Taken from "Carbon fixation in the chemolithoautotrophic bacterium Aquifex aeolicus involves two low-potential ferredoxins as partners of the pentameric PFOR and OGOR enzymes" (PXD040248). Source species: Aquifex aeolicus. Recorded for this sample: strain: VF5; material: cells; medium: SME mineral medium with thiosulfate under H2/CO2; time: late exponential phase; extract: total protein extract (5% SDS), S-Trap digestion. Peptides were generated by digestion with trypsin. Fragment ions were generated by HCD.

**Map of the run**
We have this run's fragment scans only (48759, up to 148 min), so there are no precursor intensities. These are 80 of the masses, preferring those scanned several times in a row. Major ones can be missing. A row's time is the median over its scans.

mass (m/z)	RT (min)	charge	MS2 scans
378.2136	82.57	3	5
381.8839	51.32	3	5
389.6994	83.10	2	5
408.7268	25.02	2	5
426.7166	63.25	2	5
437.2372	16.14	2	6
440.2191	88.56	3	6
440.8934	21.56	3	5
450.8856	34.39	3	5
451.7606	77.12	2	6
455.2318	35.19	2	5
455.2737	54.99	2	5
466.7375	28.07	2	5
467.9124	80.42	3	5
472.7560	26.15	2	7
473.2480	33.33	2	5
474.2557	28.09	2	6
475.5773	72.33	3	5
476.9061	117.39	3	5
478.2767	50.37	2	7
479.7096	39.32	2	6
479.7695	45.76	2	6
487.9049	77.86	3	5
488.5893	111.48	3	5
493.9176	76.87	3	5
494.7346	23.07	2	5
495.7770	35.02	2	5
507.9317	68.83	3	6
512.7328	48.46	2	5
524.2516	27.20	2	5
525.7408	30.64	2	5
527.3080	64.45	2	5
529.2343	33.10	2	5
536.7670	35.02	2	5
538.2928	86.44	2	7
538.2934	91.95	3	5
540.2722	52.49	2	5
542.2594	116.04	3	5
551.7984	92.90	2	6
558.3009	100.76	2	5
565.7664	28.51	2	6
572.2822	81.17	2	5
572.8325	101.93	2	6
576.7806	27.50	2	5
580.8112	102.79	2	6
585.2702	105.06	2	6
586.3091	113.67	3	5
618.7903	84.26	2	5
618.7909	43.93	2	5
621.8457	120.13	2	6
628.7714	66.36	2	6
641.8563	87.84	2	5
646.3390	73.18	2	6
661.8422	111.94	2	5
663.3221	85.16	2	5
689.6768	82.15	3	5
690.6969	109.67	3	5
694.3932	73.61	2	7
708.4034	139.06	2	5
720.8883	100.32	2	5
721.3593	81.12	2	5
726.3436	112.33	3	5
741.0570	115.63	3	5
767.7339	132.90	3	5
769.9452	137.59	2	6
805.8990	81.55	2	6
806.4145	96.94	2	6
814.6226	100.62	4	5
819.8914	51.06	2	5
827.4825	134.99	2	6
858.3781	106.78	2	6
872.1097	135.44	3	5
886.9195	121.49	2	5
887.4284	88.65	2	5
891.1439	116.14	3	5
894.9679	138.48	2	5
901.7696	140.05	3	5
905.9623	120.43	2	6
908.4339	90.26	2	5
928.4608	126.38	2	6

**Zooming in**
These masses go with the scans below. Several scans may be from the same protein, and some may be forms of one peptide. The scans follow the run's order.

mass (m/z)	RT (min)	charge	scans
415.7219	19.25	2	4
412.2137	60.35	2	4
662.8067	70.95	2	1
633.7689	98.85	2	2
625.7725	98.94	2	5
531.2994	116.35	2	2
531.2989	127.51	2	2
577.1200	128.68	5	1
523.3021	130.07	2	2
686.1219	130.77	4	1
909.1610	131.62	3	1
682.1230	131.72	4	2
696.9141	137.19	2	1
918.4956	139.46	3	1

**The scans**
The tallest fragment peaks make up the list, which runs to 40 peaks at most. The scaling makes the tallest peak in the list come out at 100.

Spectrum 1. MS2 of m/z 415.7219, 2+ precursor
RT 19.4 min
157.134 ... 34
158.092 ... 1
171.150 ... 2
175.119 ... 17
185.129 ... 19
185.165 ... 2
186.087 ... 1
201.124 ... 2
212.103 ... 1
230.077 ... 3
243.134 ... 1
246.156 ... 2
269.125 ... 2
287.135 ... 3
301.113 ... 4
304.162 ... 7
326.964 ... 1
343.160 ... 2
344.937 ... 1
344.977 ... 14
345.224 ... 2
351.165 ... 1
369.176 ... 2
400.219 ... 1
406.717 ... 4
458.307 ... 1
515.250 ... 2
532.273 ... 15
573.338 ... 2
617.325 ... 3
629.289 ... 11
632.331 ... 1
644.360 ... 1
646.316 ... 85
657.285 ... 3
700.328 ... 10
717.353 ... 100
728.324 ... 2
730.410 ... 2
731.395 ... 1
Interpretation: IANDIER
Chance of being right: 99%
Other contenders: none close
Source protein: ATP-dependent Clp protease proteolytic subunit (clpP, O67357)
Fragment matches:
157.134 ... 34 "a2"
158.092 ... 1 "y1-NH3"
171.150 ... 2 "n/a"
175.119 ... 17 "y1"
185.129 ... 19 "b2"
185.165 ... 2 "n/a"
186.087 ... 1 "internal AN"
201.124 ... 2 "n/a"
212.103 ... 1 "n/a"
230.077 ... 3 "internal ND"
243.134 ... 1 "internal IE"
246.156 ... 2 "n/a"
269.125 ... 2 "n/a"
287.135 ... 3 "y2-NH3"
301.113 ... 4 "internal AND"
304.162 ... 7 "y2"
326.964 ... 1 "n/a"
343.160 ... 2 "internal NDI"
344.937 ... 1 "n/a"
344.977 ... 14 "n/a"
345.224 ... 2 "n/a"
351.165 ... 1 "n/a"
369.176 ... 2 "n/a"
400.219 ... 1 "y3-NH3"
406.717 ... 4 "p-H2O 2+"
458.307 ... 1 "n/a"
515.250 ... 2 "y4-NH3"
532.273 ... 15 "y4"
573.338 ... 2 "n/a"
617.325 ... 3 "n/a"
629.289 ... 11 "y5-NH3"
632.331 ... 1 "n/a"
644.360 ... 1 "n/a"
646.316 ... 85 "y5"
657.285 ... 3 "n/a"
700.328 ... 10 "y6-NH3"
717.353 ... 100 "y6"
728.324 ... 2 "n/a"
730.410 ... 2 "n/a"
731.395 ... 1 "n/a"

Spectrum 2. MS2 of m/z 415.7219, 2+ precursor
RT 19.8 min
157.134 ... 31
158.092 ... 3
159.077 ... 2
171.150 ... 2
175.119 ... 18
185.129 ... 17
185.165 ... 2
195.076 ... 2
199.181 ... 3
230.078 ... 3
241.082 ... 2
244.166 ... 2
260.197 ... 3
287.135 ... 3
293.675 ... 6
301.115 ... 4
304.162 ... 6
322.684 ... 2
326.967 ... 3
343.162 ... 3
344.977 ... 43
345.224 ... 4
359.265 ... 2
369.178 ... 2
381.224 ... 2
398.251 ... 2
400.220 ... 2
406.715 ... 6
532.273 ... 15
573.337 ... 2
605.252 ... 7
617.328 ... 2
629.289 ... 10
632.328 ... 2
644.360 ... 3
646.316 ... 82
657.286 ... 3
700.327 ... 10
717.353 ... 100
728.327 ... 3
Same precursor as scan 1 and at about the same time. The peaks in common include that scan's b2, y1, y2, y4, y5 and y6.
Interpretation: IANDIER
Chance of being right: 99%
Other contenders: none close
Source protein: ATP-dependent Clp protease proteolytic subunit (clpP, O67357)
Fragment matches:
157.134 ... 31 "a2"
158.092 ... 3 "y1-NH3"
159.077 ... 2 "n/a"
171.150 ... 2 "n/a"
175.119 ... 18 "y1"
185.129 ... 17 "b2"
185.165 ... 2 "n/a"
195.076 ... 2 "n/a"
199.181 ... 3 "n/a"
230.078 ... 3 "internal ND"
241.082 ... 2 "n/a"
244.166 ... 2 "n/a"
260.197 ... 3 "n/a"
287.135 ... 3 "y2-NH3"
293.675 ... 6 "n/a"
301.115 ... 4 "internal AND"
304.162 ... 6 "y2"
322.684 ... 2 "n/a"
326.967 ... 3 "n/a"
343.162 ... 3 "internal NDI"
344.977 ... 43 "n/a"
345.224 ... 4 "n/a"
359.265 ... 2 "n/a"
369.178 ... 2 "n/a"
381.224 ... 2 "n/a"
398.251 ... 2 "n/a"
400.220 ... 2 "y3-NH3"
406.715 ... 6 "p-H2O 2+"
532.273 ... 15 "y4"
573.337 ... 2 "n/a"
605.252 ... 7 "n/a"
617.328 ... 2 "n/a"
629.289 ... 10 "y5-NH3"
632.328 ... 2 "n/a"
644.360 ... 3 "n/a"
646.316 ... 82 "y5"
657.286 ... 3 "n/a"
700.327 ... 10 "y6-NH3"
717.353 ... 100 "y6"
728.327 ... 3 "n/a"

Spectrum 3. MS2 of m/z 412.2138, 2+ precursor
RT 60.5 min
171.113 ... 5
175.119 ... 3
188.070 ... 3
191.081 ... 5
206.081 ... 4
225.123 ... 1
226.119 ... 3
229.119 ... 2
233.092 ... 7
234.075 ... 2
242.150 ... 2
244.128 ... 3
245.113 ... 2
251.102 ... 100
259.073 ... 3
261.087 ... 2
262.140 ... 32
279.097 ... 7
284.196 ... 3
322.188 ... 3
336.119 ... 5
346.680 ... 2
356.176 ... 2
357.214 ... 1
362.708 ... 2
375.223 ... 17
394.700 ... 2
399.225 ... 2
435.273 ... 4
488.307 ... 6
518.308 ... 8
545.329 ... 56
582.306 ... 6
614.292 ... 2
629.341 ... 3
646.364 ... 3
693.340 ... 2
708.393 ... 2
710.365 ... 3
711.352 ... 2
Interpretation: DYGLIDK
Chance of being right: 99%
Other contenders: none close
Source protein: ATP-dependent Clp protease proteolytic subunit (clpP, O67357)
Fragment matches:
171.113 ... 5 "internal GL"
175.119 ... 3 "n/a"
188.070 ... 3 "n/a"
191.081 ... 5 "n/a"
206.081 ... 4 "n/a"
225.123 ... 1 "n/a"
226.119 ... 3 "n/a"
229.119 ... 2 "internal ID"
233.092 ... 7 "n/a"
234.075 ... 2 "n/a"
242.150 ... 2 "n/a"
244.128 ... 3 "y2-H2O"
245.113 ... 2 "y2-NH3"
251.102 ... 100 "a2"
259.073 ... 3 "n/a"
261.087 ... 2 "b2-H2O"
262.140 ... 32 "y2"
279.097 ... 7 "b2"
284.196 ... 3 "internal GLI"
322.188 ... 3 "n/a"
336.119 ... 5 "b3"
346.680 ... 2 "n/a"
356.176 ... 2 "n/a"
357.214 ... 1 "y3-H2O"
362.708 ... 2 "n/a"
375.223 ... 17 "y3"
394.700 ... 2 "n/a"
399.225 ... 2 "internal GLID"
435.273 ... 4 "n/a"
488.307 ... 6 "y4"
518.308 ... 8 "n/a"
545.329 ... 56 "y5"
582.306 ... 6 "n/a"
614.292 ... 2 "n/a"
629.341 ... 3 "n/a"
646.364 ... 3 "n/a"
693.340 ... 2 "n/a"
708.393 ... 2 "y6"
710.365 ... 3 "n/a"
711.352 ... 2 "n/a"

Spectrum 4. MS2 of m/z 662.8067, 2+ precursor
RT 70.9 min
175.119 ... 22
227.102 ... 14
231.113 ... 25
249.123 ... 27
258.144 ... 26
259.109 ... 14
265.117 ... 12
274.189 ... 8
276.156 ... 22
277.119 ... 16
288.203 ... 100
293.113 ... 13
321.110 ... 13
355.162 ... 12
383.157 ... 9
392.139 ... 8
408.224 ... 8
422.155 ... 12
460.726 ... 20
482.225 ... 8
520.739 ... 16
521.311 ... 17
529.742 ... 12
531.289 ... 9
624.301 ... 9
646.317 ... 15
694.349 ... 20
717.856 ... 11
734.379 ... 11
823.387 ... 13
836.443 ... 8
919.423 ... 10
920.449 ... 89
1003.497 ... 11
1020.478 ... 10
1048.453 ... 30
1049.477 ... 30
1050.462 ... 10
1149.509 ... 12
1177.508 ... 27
Interpretation: no peptide assigned

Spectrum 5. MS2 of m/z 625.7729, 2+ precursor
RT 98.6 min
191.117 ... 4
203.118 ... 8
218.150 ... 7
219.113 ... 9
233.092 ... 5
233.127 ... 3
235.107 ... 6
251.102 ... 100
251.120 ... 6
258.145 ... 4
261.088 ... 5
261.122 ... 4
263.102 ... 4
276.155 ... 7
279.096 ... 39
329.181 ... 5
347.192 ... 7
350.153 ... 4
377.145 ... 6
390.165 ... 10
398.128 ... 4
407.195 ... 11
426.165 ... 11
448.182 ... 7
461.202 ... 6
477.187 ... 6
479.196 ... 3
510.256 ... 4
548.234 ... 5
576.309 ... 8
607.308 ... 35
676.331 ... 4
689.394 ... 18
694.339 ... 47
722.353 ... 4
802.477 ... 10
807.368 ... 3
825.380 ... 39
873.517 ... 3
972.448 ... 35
Interpretation: DYFMSPYEAK
Chance of being right: 99%
Other contenders: none close
Source protein: ATP-dependent Clp protease proteolytic subunit (clpP, O67357)
Fragment matches:
191.117 ... 4 "n/a"
203.118 ... 8 "n/a"
218.150 ... 7 "y2"
219.113 ... 9 "n/a"
233.092 ... 5 "n/a"
233.127 ... 3 "internal PY-CO"
235.107 ... 6 "n/a"
251.102 ... 100 "a2"
251.120 ... 6 "n/a"
258.145 ... 4 "n/a"
261.088 ... 5 "b2-H2O"
261.122 ... 4 "internal PY"
263.102 ... 4 "n/a"
276.155 ... 7 "n/a"
279.096 ... 39 "b2"
329.181 ... 5 "y3-H2O"
347.192 ... 7 "y3"
350.153 ... 4 "n/a"
377.145 ... 6 "n/a"
390.165 ... 10 "internal PYE"
398.128 ... 4 "n/a"
407.195 ... 11 "n/a"
426.165 ... 11 "b3"
448.182 ... 7 "n/a"
461.202 ... 6 "internal PYEA"
477.187 ... 6 "n/a"
479.196 ... 3 "internal MSPY"
510.256 ... 4 "y4"
548.234 ... 5 "n/a"
576.309 ... 8 "n/a"
607.308 ... 35 "y5"
676.331 ... 4 "y6-H2O"
689.394 ... 18 "n/a"
694.339 ... 47 "y6"
722.353 ... 4 "n/a"
802.477 ... 10 "n/a"
807.368 ... 3 "y7-H2O"
825.380 ... 39 "y7"
873.517 ... 3 "n/a"
972.448 ... 35 "y8"

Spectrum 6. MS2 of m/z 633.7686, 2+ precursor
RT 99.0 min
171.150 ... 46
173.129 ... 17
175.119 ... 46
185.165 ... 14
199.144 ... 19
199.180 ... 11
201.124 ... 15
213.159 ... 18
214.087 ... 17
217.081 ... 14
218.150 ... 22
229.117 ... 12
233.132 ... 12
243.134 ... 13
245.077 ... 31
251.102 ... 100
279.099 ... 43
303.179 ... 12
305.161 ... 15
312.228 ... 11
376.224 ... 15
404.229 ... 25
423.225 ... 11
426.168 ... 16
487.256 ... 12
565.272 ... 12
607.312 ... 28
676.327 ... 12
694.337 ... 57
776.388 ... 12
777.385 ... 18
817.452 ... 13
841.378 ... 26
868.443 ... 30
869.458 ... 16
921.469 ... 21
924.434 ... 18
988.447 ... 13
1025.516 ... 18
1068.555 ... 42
Against scan 5, the neutral mass is about 15.99 Da heavier. The peaks in common include scan 5's b2, b3, y2, y5 and y6. Moved by the same mass: scan 5's y7 to 841.378, y8 to 988.447.
Interpretation: DYFM[+15.9949]SPYEAK
Chance of being right: 99%
Other contenders: none close
Source protein: ATP-dependent Clp protease proteolytic subunit (clpP, O67357)
Fragment matches:
171.150 ... 46 "n/a"
173.129 ... 17 "n/a"
175.119 ... 46 "n/a"
185.165 ... 14 "n/a"
199.144 ... 19 "n/a"
199.180 ... 11 "n/a"
201.124 ... 15 "y2-NH3"
213.159 ... 18 "n/a"
214.087 ... 17 "n/a"
217.081 ... 14 "n/a"
218.150 ... 22 "y2"
229.117 ... 12 "n/a"
233.132 ... 12 "n/a"
243.134 ... 13 "n/a"
245.077 ... 31 "n/a"
251.102 ... 100 "a2"
279.099 ... 43 "b2"
303.179 ... 12 "n/a"
305.161 ... 15 "n/a"
312.228 ... 11 "n/a"
376.224 ... 15 "n/a"
404.229 ... 25 "n/a"
423.225 ... 11 "n/a"
426.168 ... 16 "b3"
487.256 ... 12 "n/a"
565.272 ... 12 "n/a"
607.312 ... 28 "y5"
676.327 ... 12 "y6-H2O"
694.337 ... 57 "y6"
776.388 ... 12 "n/a"
777.385 ... 18 "y7-CH4SO"
817.452 ... 13 "n/a"
841.378 ... 26 "y7"
868.443 ... 30 "n/a"
869.458 ... 16 "n/a"
921.469 ... 21 "n/a"
924.434 ... 18 "n/a"
988.447 ... 13 "y8"
1025.516 ... 18 "n/a"
1068.555 ... 42 "n/a"

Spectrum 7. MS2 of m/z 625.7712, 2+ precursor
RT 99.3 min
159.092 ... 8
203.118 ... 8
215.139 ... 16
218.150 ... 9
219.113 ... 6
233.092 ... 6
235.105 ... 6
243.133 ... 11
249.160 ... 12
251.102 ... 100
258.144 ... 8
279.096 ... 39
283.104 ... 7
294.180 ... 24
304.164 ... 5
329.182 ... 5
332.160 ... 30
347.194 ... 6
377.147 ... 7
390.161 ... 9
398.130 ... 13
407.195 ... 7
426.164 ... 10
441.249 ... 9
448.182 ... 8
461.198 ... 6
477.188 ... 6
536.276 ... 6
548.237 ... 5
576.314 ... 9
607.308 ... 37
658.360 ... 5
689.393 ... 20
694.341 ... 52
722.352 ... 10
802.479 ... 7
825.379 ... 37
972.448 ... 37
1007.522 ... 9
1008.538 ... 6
The same precursor as scan 5. Shared peaks include that scan's b2, b3, y2, y3, y5, y6, y7 and y8.
Interpretation: DYFMSPYEAK
Chance of being right: 99%
Other contenders: none close
Source protein: ATP-dependent Clp protease proteolytic subunit (clpP, O67357)
Fragment matches:
159.092 ... 8 "n/a"
203.118 ... 8 "n/a"
215.139 ... 16 "n/a"
218.150 ... 9 "y2"
219.113 ... 6 "n/a"
233.092 ... 6 "n/a"
235.105 ... 6 "n/a"
243.133 ... 11 "n/a"
249.160 ... 12 "n/a"
251.102 ... 100 "a2"
258.144 ... 8 "n/a"
279.096 ... 39 "b2"
283.104 ... 7 "n/a"
294.180 ... 24 "n/a"
304.164 ... 5 "n/a"
329.182 ... 5 "y3-H2O"
332.160 ... 30 "n/a"
347.194 ... 6 "y3"
377.147 ... 7 "n/a"
390.161 ... 9 "n/a"
398.130 ... 13 "n/a"
407.195 ... 7 "n/a"
426.164 ... 10 "b3"
441.249 ... 9 "n/a"
448.182 ... 8 "n/a"
461.198 ... 6 "n/a"
477.188 ... 6 "n/a"
536.276 ... 6 "n/a"
548.237 ... 5 "n/a"
576.314 ... 9 "n/a"
607.308 ... 37 "y5"
658.360 ... 5 "n/a"
689.393 ... 20 "n/a"
694.341 ... 52 "y6"
722.352 ... 10 "n/a"
802.479 ... 7 "n/a"
825.379 ... 37 "y7"
972.448 ... 37 "y8"
1007.522 ... 9 "n/a"
1008.538 ... 6 "n/a"

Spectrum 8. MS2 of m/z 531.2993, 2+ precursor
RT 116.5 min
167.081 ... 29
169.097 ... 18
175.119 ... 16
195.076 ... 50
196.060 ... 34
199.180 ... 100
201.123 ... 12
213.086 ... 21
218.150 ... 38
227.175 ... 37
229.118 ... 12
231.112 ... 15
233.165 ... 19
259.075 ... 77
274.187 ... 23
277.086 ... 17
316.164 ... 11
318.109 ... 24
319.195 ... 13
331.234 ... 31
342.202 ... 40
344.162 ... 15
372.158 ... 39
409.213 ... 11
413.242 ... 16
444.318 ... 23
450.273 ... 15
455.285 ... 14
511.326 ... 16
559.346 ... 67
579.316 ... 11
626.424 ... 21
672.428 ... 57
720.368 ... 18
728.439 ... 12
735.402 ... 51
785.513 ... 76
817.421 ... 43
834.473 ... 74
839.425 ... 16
Interpretation: EM[+15.9949]LIDILAK
Chance of being right: 99%
Other contenders: none close
Source protein: ATP-dependent Clp protease proteolytic subunit (clpP, O67357)
Fragment matches:
167.081 ... 29 "n/a"
169.097 ... 18 "n/a"
175.119 ... 16 "n/a"
195.076 ... 50 "n/a"
196.060 ... 34 "n/a"
199.180 ... 100 "n/a"
201.123 ... 12 "y2-NH3"
213.086 ... 21 "b2-CH4SO"
218.150 ... 38 "y2"
227.175 ... 37 "n/a"
229.118 ... 12 "n/a"
231.112 ... 15 "n/a"
233.165 ... 19 "n/a"
259.075 ... 77 "b2-H2O"
274.187 ... 23 "n/a"
277.086 ... 17 "b2"
316.164 ... 11 "n/a"
318.109 ... 24 "n/a"
319.195 ... 13 "n/a"
331.234 ... 31 "y3"
342.202 ... 40 "internal LID"
344.162 ... 15 "n/a"
372.158 ... 39 "b3-H2O"
409.213 ... 11 "n/a"
413.242 ... 16 "internal DILA"
444.318 ... 23 "y4"
450.273 ... 15 "n/a"
455.285 ... 14 "internal LIDI"
511.326 ... 16 "n/a"
559.346 ... 67 "y5"
579.316 ... 11 "n/a"
626.424 ... 21 "n/a"
672.428 ... 57 "y6"
720.368 ... 18 "n/a"
728.439 ... 12 "n/a"
735.402 ... 51 "n/a"
785.513 ... 76 "y7"
817.421 ... 43 "n/a"
834.473 ... 74 "n/a"
839.425 ... 16 "n/a"

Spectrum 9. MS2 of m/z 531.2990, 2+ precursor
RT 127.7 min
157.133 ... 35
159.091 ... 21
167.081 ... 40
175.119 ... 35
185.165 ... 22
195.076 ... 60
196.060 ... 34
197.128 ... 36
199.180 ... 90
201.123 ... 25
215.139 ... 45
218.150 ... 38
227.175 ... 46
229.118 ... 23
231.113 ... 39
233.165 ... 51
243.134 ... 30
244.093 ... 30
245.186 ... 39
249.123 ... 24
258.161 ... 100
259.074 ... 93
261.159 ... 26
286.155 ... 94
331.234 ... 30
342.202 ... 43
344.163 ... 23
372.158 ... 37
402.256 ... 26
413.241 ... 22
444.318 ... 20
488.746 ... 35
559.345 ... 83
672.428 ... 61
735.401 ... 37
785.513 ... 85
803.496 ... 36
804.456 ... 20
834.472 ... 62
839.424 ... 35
The same precursor as scan 8, but 11 min later. Recurring here: scan 8's y2, y3, y4, y5, y6 and y7.
Interpretation: EM[+15.9949]LIDILAK
Chance of being right: 99%
Other contenders: none close
Source protein: ATP-dependent Clp protease proteolytic subunit (clpP, O67357)
Fragment matches:
157.133 ... 35 "n/a"
159.091 ... 21 "n/a"
167.081 ... 40 "n/a"
175.119 ... 35 "n/a"
185.165 ... 22 "n/a"
195.076 ... 60 "n/a"
196.060 ... 34 "n/a"
197.128 ... 36 "n/a"
199.180 ... 90 "n/a"
201.123 ... 25 "y2-NH3"
215.139 ... 45 "n/a"
218.150 ... 38 "y2"
227.175 ... 46 "n/a"
229.118 ... 23 "n/a"
231.113 ... 39 "n/a"
233.165 ... 51 "n/a"
243.134 ... 30 "n/a"
244.093 ... 30 "n/a"
245.186 ... 39 "n/a"
249.123 ... 24 "n/a"
258.161 ... 100 "n/a"
259.074 ... 93 "b2-H2O"
261.159 ... 26 "n/a"
286.155 ... 94 "n/a"
331.234 ... 30 "y3"
342.202 ... 43 "internal LID"
344.163 ... 23 "n/a"
372.158 ... 37 "b3-H2O"
402.256 ... 26 "n/a"
413.241 ... 22 "internal DILA"
444.318 ... 20 "y4"
488.746 ... 35 "n/a"
559.345 ... 83 "y5"
672.428 ... 61 "y6"
735.401 ... 37 "n/a"
785.513 ... 85 "y7"
803.496 ... 36 "n/a"
804.456 ... 20 "n/a"
834.472 ... 62 "n/a"
839.424 ... 35 "n/a"

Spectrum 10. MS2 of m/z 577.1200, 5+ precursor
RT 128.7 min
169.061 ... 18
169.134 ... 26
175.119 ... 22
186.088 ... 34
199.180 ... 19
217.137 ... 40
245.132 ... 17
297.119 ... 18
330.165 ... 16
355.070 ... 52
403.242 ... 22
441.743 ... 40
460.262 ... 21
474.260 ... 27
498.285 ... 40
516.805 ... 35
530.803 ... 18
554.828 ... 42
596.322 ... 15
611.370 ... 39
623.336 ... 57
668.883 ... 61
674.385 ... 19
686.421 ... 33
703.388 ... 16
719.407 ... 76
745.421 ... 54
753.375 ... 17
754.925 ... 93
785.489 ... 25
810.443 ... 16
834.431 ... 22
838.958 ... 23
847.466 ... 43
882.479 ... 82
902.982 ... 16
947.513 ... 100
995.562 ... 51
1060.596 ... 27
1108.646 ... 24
Interpretation: IMIHQPLGGIQGQATDIIIHAEEIKR
Chance of being right: 99%
Other contenders: none close
Source protein: ATP-dependent Clp protease proteolytic subunit (clpP, O67357)
Fragment matches:
169.061 ... 18 "n/a"
169.134 ... 26 "n/a"
175.119 ... 22 "y1"
186.088 ... 34 "internal QG"
199.180 ... 19 "n/a"
217.137 ... 40 "a2"
245.132 ... 17 "b2"
297.119 ... 18 "n/a"
330.165 ... 16 "internal TDI"
355.070 ... 52 "n/a"
403.242 ... 22 "n/a"
441.743 ... 40 "y7 2+"
460.262 ... 21 "n/a"
474.260 ... 27 "b9 2+"
498.285 ... 40 "y8 2+"
516.805 ... 35 "n/a"
530.803 ... 18 "b10 2+"
554.828 ... 42 "y9 2+"
596.322 ... 15 "n/a"
611.370 ... 39 "y10 2+"
623.336 ... 57 "b5"
668.883 ... 61 "y11 2+"
674.385 ... 19 "y5"
686.421 ... 33 "n/a"
703.388 ... 16 "n/a"
719.407 ... 76 "y12 2+"
745.421 ... 54 "y6"
753.375 ... 17 "n/a"
754.925 ... 93 "y13 2+"
785.489 ... 25 "n/a"
810.443 ... 16 "y14-NH3 2+"
834.431 ... 22 "n/a"
838.958 ... 23 "y15-NH3 2+"
847.466 ... 43 "y15 2+"
882.479 ... 82 "y7"
902.982 ... 16 "y16-NH3 2+"
947.513 ... 100 "b9"
995.562 ... 51 "y8"
1060.596 ... 27 "b10"
1108.646 ... 24 "y9"

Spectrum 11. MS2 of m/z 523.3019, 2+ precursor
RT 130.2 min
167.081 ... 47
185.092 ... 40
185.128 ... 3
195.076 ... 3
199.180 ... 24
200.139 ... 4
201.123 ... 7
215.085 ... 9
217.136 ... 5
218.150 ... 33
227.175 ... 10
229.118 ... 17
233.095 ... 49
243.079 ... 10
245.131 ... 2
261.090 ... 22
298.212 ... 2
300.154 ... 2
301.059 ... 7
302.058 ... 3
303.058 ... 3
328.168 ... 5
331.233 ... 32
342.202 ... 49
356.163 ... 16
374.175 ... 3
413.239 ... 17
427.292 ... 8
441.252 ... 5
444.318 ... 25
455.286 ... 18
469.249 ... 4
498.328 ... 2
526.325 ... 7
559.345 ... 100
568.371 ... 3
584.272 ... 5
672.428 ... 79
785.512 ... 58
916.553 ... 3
Compared with scan 9, the neutral mass is about 15.99 Da lighter. Shared peaks include that scan's y2, y3, y4, y5, y6 and y7.
Interpretation: EMLIDILAK
Chance of being right: 99%
Other contenders: none close
Source protein: ATP-dependent Clp protease proteolytic subunit (clpP, O67357)
Fragment matches:
167.081 ... 47 "n/a"
185.092 ... 40 "n/a"
185.128 ... 3 "internal LA"
195.076 ... 3 "n/a"
199.180 ... 24 "internal LI-CO"
200.139 ... 4 "y2-H2O"
201.123 ... 7 "y2-NH3"
215.085 ... 9 "n/a"
217.136 ... 5 "internal ML-CO"
218.150 ... 33 "y2"
227.175 ... 10 "internal LI"
229.118 ... 17 "internal ID"
233.095 ... 49 "a2"
243.079 ... 10 "b2-H2O"
245.131 ... 2 "internal ML"
261.090 ... 22 "b2"
298.212 ... 2 "internal ILA"
300.154 ... 2 "n/a"
301.059 ... 7 "n/a"
302.058 ... 3 "n/a"
303.058 ... 3 "n/a"
328.168 ... 5 "n/a"
331.233 ... 32 "y3"
342.202 ... 49 "internal LID"
356.163 ... 16 "b3-H2O"
374.175 ... 3 "b3"
413.239 ... 17 "internal DILA"
427.292 ... 8 "y4-NH3"
441.252 ... 5 "n/a"
444.318 ... 25 "y4"
455.286 ... 18 "internal LIDI"
469.249 ... 4 "b4-H2O"
498.328 ... 2 "n/a"
526.325 ... 7 "n/a"
559.345 ... 100 "y5"
568.371 ... 3 "n/a"
584.272 ... 5 "b5-H2O"
672.428 ... 79 "y6"
785.512 ... 58 "y7"
916.553 ... 3 "y8"

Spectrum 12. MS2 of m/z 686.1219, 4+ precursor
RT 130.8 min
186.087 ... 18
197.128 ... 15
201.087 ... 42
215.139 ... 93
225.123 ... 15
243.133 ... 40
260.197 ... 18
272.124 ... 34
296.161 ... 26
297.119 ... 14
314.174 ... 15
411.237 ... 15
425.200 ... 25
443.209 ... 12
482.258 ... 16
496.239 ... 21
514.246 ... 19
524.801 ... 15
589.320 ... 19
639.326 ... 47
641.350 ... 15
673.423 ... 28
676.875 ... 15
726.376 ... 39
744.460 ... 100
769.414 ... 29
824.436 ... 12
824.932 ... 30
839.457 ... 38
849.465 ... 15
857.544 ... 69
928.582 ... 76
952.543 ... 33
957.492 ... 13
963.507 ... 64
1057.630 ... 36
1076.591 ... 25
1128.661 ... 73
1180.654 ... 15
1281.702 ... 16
Interpretation: IM[+15.9949]IHQPLGGIQGQATDIIIHAEEIK
Chance of being right: 99%
Other contenders: none close
Source protein: ATP-dependent Clp protease proteolytic subunit (clpP, O67357)
Fragment matches:
186.087 ... 18 "n/a"
197.128 ... 15 "b2-CH4SO"
201.087 ... 42 "n/a"
215.139 ... 93 "n/a"
225.123 ... 15 "n/a"
243.133 ... 40 "n/a"
260.197 ... 18 "y2"
272.124 ... 34 "n/a"
296.161 ... 26 "n/a"
297.119 ... 14 "n/a"
314.174 ... 15 "n/a"
411.237 ... 15 "n/a"
425.200 ... 25 "n/a"
443.209 ... 12 "n/a"
482.258 ... 16 "b9 2+"
496.239 ... 21 "n/a"
514.246 ... 19 "n/a"
524.801 ... 15 "y9-NH3 2+"
589.320 ... 19 "y5"
639.326 ... 47 "b5"
641.350 ... 15 "y11 2+"
673.423 ... 28 "n/a"
676.875 ... 15 "y12 2+"
726.376 ... 39 "y6"
744.460 ... 100 "n/a"
769.414 ... 29 "y14 2+"
824.436 ... 12 "y15-H2O 2+"
824.932 ... 30 "y15-NH3 2+"
839.457 ... 38 "y7"
849.465 ... 15 "b7"
857.544 ... 69 "n/a"
928.582 ... 76 "n/a"
952.543 ... 33 "y8"
957.492 ... 13 "n/a"
963.507 ... 64 "b9"
1057.630 ... 36 "n/a"
1076.591 ... 25 "b10"
1128.661 ... 73 "n/a"
1180.654 ... 15 "y10"
1281.702 ... 16 "y11"

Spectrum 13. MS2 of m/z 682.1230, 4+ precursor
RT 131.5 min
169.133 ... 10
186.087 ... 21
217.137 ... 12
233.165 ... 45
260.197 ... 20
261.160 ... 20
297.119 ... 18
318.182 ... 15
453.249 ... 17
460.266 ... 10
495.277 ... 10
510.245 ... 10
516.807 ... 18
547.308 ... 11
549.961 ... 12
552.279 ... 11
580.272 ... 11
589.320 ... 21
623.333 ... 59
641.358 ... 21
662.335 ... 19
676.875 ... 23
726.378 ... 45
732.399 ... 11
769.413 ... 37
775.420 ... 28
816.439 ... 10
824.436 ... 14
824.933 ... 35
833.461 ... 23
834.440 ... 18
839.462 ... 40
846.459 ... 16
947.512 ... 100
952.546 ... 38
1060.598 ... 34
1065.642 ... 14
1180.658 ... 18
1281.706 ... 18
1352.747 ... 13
Against scan 12, the neutral mass is about 16.00 Da lighter. Shared peaks include scan 12's y6, y7, y8, y10, y11, y11 2+, y12 2+ and y14 2+. Moved by the same mass: scan 12's b5 to 623.333, b9 to 947.512, b10 to 1060.598.
Interpretation: IMIHQPLGGIQGQATDIIIHAEEIK
Chance of being right: 99%
Other contenders: none close
Source protein: ATP-dependent Clp protease proteolytic subunit (clpP, O67357)
Fragment matches:
169.133 ... 10 "n/a"
186.087 ... 21 "internal QG"
217.137 ... 12 "a2"
233.165 ... 45 "n/a"
260.197 ... 20 "y2"
261.160 ... 20 "n/a"
297.119 ... 18 "n/a"
318.182 ... 15 "n/a"
453.249 ... 17 "n/a"
460.266 ... 10 "n/a"
495.277 ... 10 "b4"
510.245 ... 10 "n/a"
516.807 ... 18 "n/a"
547.308 ... 11 "n/a"
549.961 ... 12 "n/a"
552.279 ... 11 "n/a"
580.272 ... 11 "n/a"
589.320 ... 21 "y5"
623.333 ... 59 "b5"
641.358 ... 21 "y11 2+"
662.335 ... 19 "n/a"
676.875 ... 23 "y12 2+"
726.378 ... 45 "y6"
732.399 ... 11 "n/a"
769.413 ... 37 "y14 2+"
775.420 ... 28 "n/a"
816.439 ... 10 "b7-NH3"
824.436 ... 14 "y15-H2O 2+"
824.933 ... 35 "y15-NH3 2+"
833.461 ... 23 "n/a"
834.440 ... 18 "n/a"
839.462 ... 40 "y7"
846.459 ... 16 "n/a"
947.512 ... 100 "b9"
952.546 ... 38 "y8"
1060.598 ... 34 "b10"
1065.642 ... 14 "n/a"
1180.658 ... 18 "y10"
1281.706 ... 18 "y11"
1352.747 ... 13 "y12"
Looks chimeric with: FLGGTFVASGGTTALDSAIEK/3 at m/z 681.35, with 261.160 (b2) | 318.182 (b3) | 547.308 (y5) | 662.335 (y6) | 775.420 (y7) | 846.459 (y8)

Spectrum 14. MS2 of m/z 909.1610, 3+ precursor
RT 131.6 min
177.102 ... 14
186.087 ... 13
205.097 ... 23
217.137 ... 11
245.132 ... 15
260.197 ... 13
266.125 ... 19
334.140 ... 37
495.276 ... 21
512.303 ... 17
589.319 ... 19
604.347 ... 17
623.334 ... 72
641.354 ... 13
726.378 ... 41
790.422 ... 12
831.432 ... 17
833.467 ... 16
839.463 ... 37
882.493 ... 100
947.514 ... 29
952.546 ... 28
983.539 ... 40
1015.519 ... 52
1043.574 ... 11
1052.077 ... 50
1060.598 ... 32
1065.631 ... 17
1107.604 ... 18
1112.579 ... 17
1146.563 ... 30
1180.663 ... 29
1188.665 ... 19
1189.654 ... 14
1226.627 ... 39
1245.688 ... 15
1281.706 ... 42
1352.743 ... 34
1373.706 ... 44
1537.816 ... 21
Same neutral mass as scan 13, at another charge and at about the same time. Shared peaks include that scan's y5, y6, y7, y8, y10, y11, y11 2+ and y12.
Interpretation: IMIHQPLGGIQGQATDIIIHAEEIK
Chance of being right: 99%
Other contenders: none close
Source protein: ATP-dependent Clp protease proteolytic subunit (clpP, O67357)
Fragment matches:
177.102 ... 14 "n/a"
186.087 ... 13 "internal QG"
205.097 ... 23 "n/a"
217.137 ... 11 "a2"
245.132 ... 15 "b2"
260.197 ... 13 "y2"
266.125 ... 19 "internal HQ"
334.140 ... 37 "n/a"
495.276 ... 21 "b4"
512.303 ... 17 "n/a"
589.319 ... 19 "y5"
604.347 ... 17 "n/a"
623.334 ... 72 "b5"
641.354 ... 13 "y11 2+"
726.378 ... 41 "y6"
790.422 ... 12 "n/a"
831.432 ... 17 "n/a"
833.467 ... 16 "b7"
839.463 ... 37 "y7"
882.493 ... 100 "n/a"
947.514 ... 29 "b9"
952.546 ... 28 "y8"
983.539 ... 40 "n/a"
1015.519 ... 52 "n/a"
1043.574 ... 11 "b10-NH3"
1052.077 ... 50 "y20 2+"
1060.598 ... 32 "b10"
1065.631 ... 17 "y9"
1107.604 ... 18 "n/a"
1112.579 ... 17 "n/a"
1146.563 ... 30 "n/a"
1180.663 ... 29 "y10"
1188.665 ... 19 "b11"
1189.654 ... 14 "n/a"
1226.627 ... 39 "n/a"
1245.688 ... 15 "b12"
1281.706 ... 42 "y11"
1352.743 ... 34 "y12"
1373.706 ... 44 "n/a"
1537.816 ... 21 "y14"

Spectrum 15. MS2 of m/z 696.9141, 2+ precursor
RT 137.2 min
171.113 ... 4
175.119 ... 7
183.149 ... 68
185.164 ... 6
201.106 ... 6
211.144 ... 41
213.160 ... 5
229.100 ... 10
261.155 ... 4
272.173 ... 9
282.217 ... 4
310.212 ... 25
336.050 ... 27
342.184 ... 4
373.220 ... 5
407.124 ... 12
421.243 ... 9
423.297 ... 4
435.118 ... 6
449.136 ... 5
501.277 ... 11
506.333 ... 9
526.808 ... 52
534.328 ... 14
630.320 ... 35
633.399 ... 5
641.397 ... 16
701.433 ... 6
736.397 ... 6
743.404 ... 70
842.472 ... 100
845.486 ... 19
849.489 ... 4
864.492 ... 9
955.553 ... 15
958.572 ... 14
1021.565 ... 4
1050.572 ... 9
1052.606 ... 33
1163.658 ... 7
Interpretation: QLVPIVIEQTPR
Chance of being right: 99%
Other contenders: none close
Source protein: ATP-dependent Clp protease proteolytic subunit (clpP, O67357)
Fragment matches:
171.113 ... 4 "n/a"
175.119 ... 7 "y1"
183.149 ... 68 "internal PI-CO"
185.164 ... 6 "internal LV-CO"
201.106 ... 6 "n/a"
211.144 ... 41 "internal PI"
213.160 ... 5 "internal LV"
229.100 ... 10 "n/a"
261.155 ... 4 "n/a"
272.173 ... 9 "y2"
282.217 ... 4 "n/a"
310.212 ... 25 "internal LVP"
336.050 ... 27 "n/a"
342.184 ... 4 "n/a"
373.220 ... 5 "y3"
407.124 ... 12 "n/a"
421.243 ... 9 "b4-NH3"
423.297 ... 4 "internal LVPI"
435.118 ... 6 "n/a"
449.136 ... 5 "n/a"
501.277 ... 11 "y4"
506.333 ... 9 "n/a"
526.808 ... 52 "y9 2+"
534.328 ... 14 "b5-NH3"
630.320 ... 35 "y5"
633.399 ... 5 "b6-NH3"
641.397 ... 16 "n/a"
701.433 ... 6 "n/a"
736.397 ... 6 "n/a"
743.404 ... 70 "y6"
842.472 ... 100 "y7"
845.486 ... 19 "n/a"
849.489 ... 4 "n/a"
864.492 ... 9 "n/a"
955.553 ... 15 "y8"
958.572 ... 14 "n/a"
1021.565 ... 4 "n/a"
1050.572 ... 9 "n/a"
1052.606 ... 33 "y9"
1163.658 ... 7 "n/a"

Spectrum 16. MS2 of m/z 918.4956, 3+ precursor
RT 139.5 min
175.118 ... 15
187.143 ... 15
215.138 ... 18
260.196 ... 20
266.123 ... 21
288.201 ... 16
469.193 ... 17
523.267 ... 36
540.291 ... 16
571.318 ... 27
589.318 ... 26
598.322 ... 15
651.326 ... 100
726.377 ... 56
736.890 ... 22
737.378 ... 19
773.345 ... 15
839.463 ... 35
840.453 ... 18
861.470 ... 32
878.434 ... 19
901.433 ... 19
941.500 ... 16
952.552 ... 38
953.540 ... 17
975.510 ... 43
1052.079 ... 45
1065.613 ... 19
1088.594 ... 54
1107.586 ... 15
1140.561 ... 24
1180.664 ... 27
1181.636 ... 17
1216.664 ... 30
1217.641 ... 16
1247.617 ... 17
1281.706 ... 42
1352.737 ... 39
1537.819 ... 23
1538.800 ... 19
Against scan 13, this peptide measures about 28.00 Da heavier. Shared peaks include that scan's y2, y5, y6, y7, y8, y10, y11 and y12. Shifted by that mass: scan 13's b4 to 523.267, b5 to 651.326, b9 to 975.510, b10 to 1088.594.
Interpretation: [+27.9949]-IMIHQPLGGIQGQATDIIIHAEEIK
Chance of being right: 85%
Other contenders: none close
Source protein: ATP-dependent Clp protease proteolytic subunit (clpP, O67357)
Fragment matches:
175.118 ... 15 "n/a"
187.143 ... 15 "n/a"
215.138 ... 18 "n/a"
260.196 ... 20 "y2"
266.123 ... 21 "internal HQ"
288.201 ... 16 "n/a"
469.193 ... 17 "n/a"
523.267 ... 36 "b4"
540.291 ... 16 "n/a"
571.318 ... 27 "y5-H2O"
589.318 ... 26 "y5"
598.322 ... 15 "n/a"
651.326 ... 100 "b5"
726.377 ... 56 "y6"
736.890 ... 22 "b14 2+"
737.378 ... 19 "n/a"
773.345 ... 15 "n/a"
839.463 ... 35 "y7"
840.453 ... 18 "n/a"
861.470 ... 32 "b7"
878.434 ... 19 "n/a"
901.433 ... 19 "n/a"
941.500 ... 16 "n/a"
952.552 ... 38 "y8"
953.540 ... 17 "n/a"
975.510 ... 43 "b9"
1052.079 ... 45 "y20 2+"
1065.613 ... 19 "y9"
1088.594 ... 54 "b10"
1107.586 ... 15 "y21-NH3 2+"
1140.561 ... 24 "n/a"
1180.664 ... 27 "y10"
1181.636 ... 17 "n/a"
1216.664 ... 30 "b11"
1217.641 ... 16 "n/a"
1247.617 ... 17 "b23 2+"
1281.706 ... 42 "y11"
1352.737 ... 39 "y12"
1537.819 ... 23 "y14"
1538.800 ... 19 "n/a"

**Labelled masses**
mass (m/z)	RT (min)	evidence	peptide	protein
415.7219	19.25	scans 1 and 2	IANDIER	clpP
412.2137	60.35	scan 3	DYGLIDK	clpP
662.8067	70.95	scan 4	unknown	-
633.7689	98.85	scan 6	DYFM[+15.9949]SPYEAK	clpP
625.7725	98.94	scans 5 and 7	DYFMSPYEAK	clpP
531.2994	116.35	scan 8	EM[+15.9949]LIDILAK	clpP
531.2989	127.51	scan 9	EM[+15.9949]LIDILAK	clpP
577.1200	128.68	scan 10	IMIHQPLGGIQGQATDIIIHAEEIKR	clpP
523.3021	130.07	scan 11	EMLIDILAK	clpP
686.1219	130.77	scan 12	IM[+15.9949]IHQPLGGIQGQATDIIIHAEEIK	clpP
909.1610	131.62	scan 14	IMIHQPLGGIQGQATDIIIHAEEIK	clpP
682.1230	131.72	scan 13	IMIHQPLGGIQGQATDIIIHAEEIK	clpP
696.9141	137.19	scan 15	QLVPIVIEQTPR	clpP
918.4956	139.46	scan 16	[+27.9949]-IMIHQPLGGIQGQATDIIIHAEEIK	clpP

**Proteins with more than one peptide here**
- Scans 1, 2, 3, 5, 6, 7, 8, 9, 10, 11, 12, 13, 14, 15 and 16: 7 peptides of ATP-dependent Clp protease proteolytic subunit (clpP, O67357). These scans cover residues 9-20, 127-152, 155-163 and 172-195 of its 201 residues.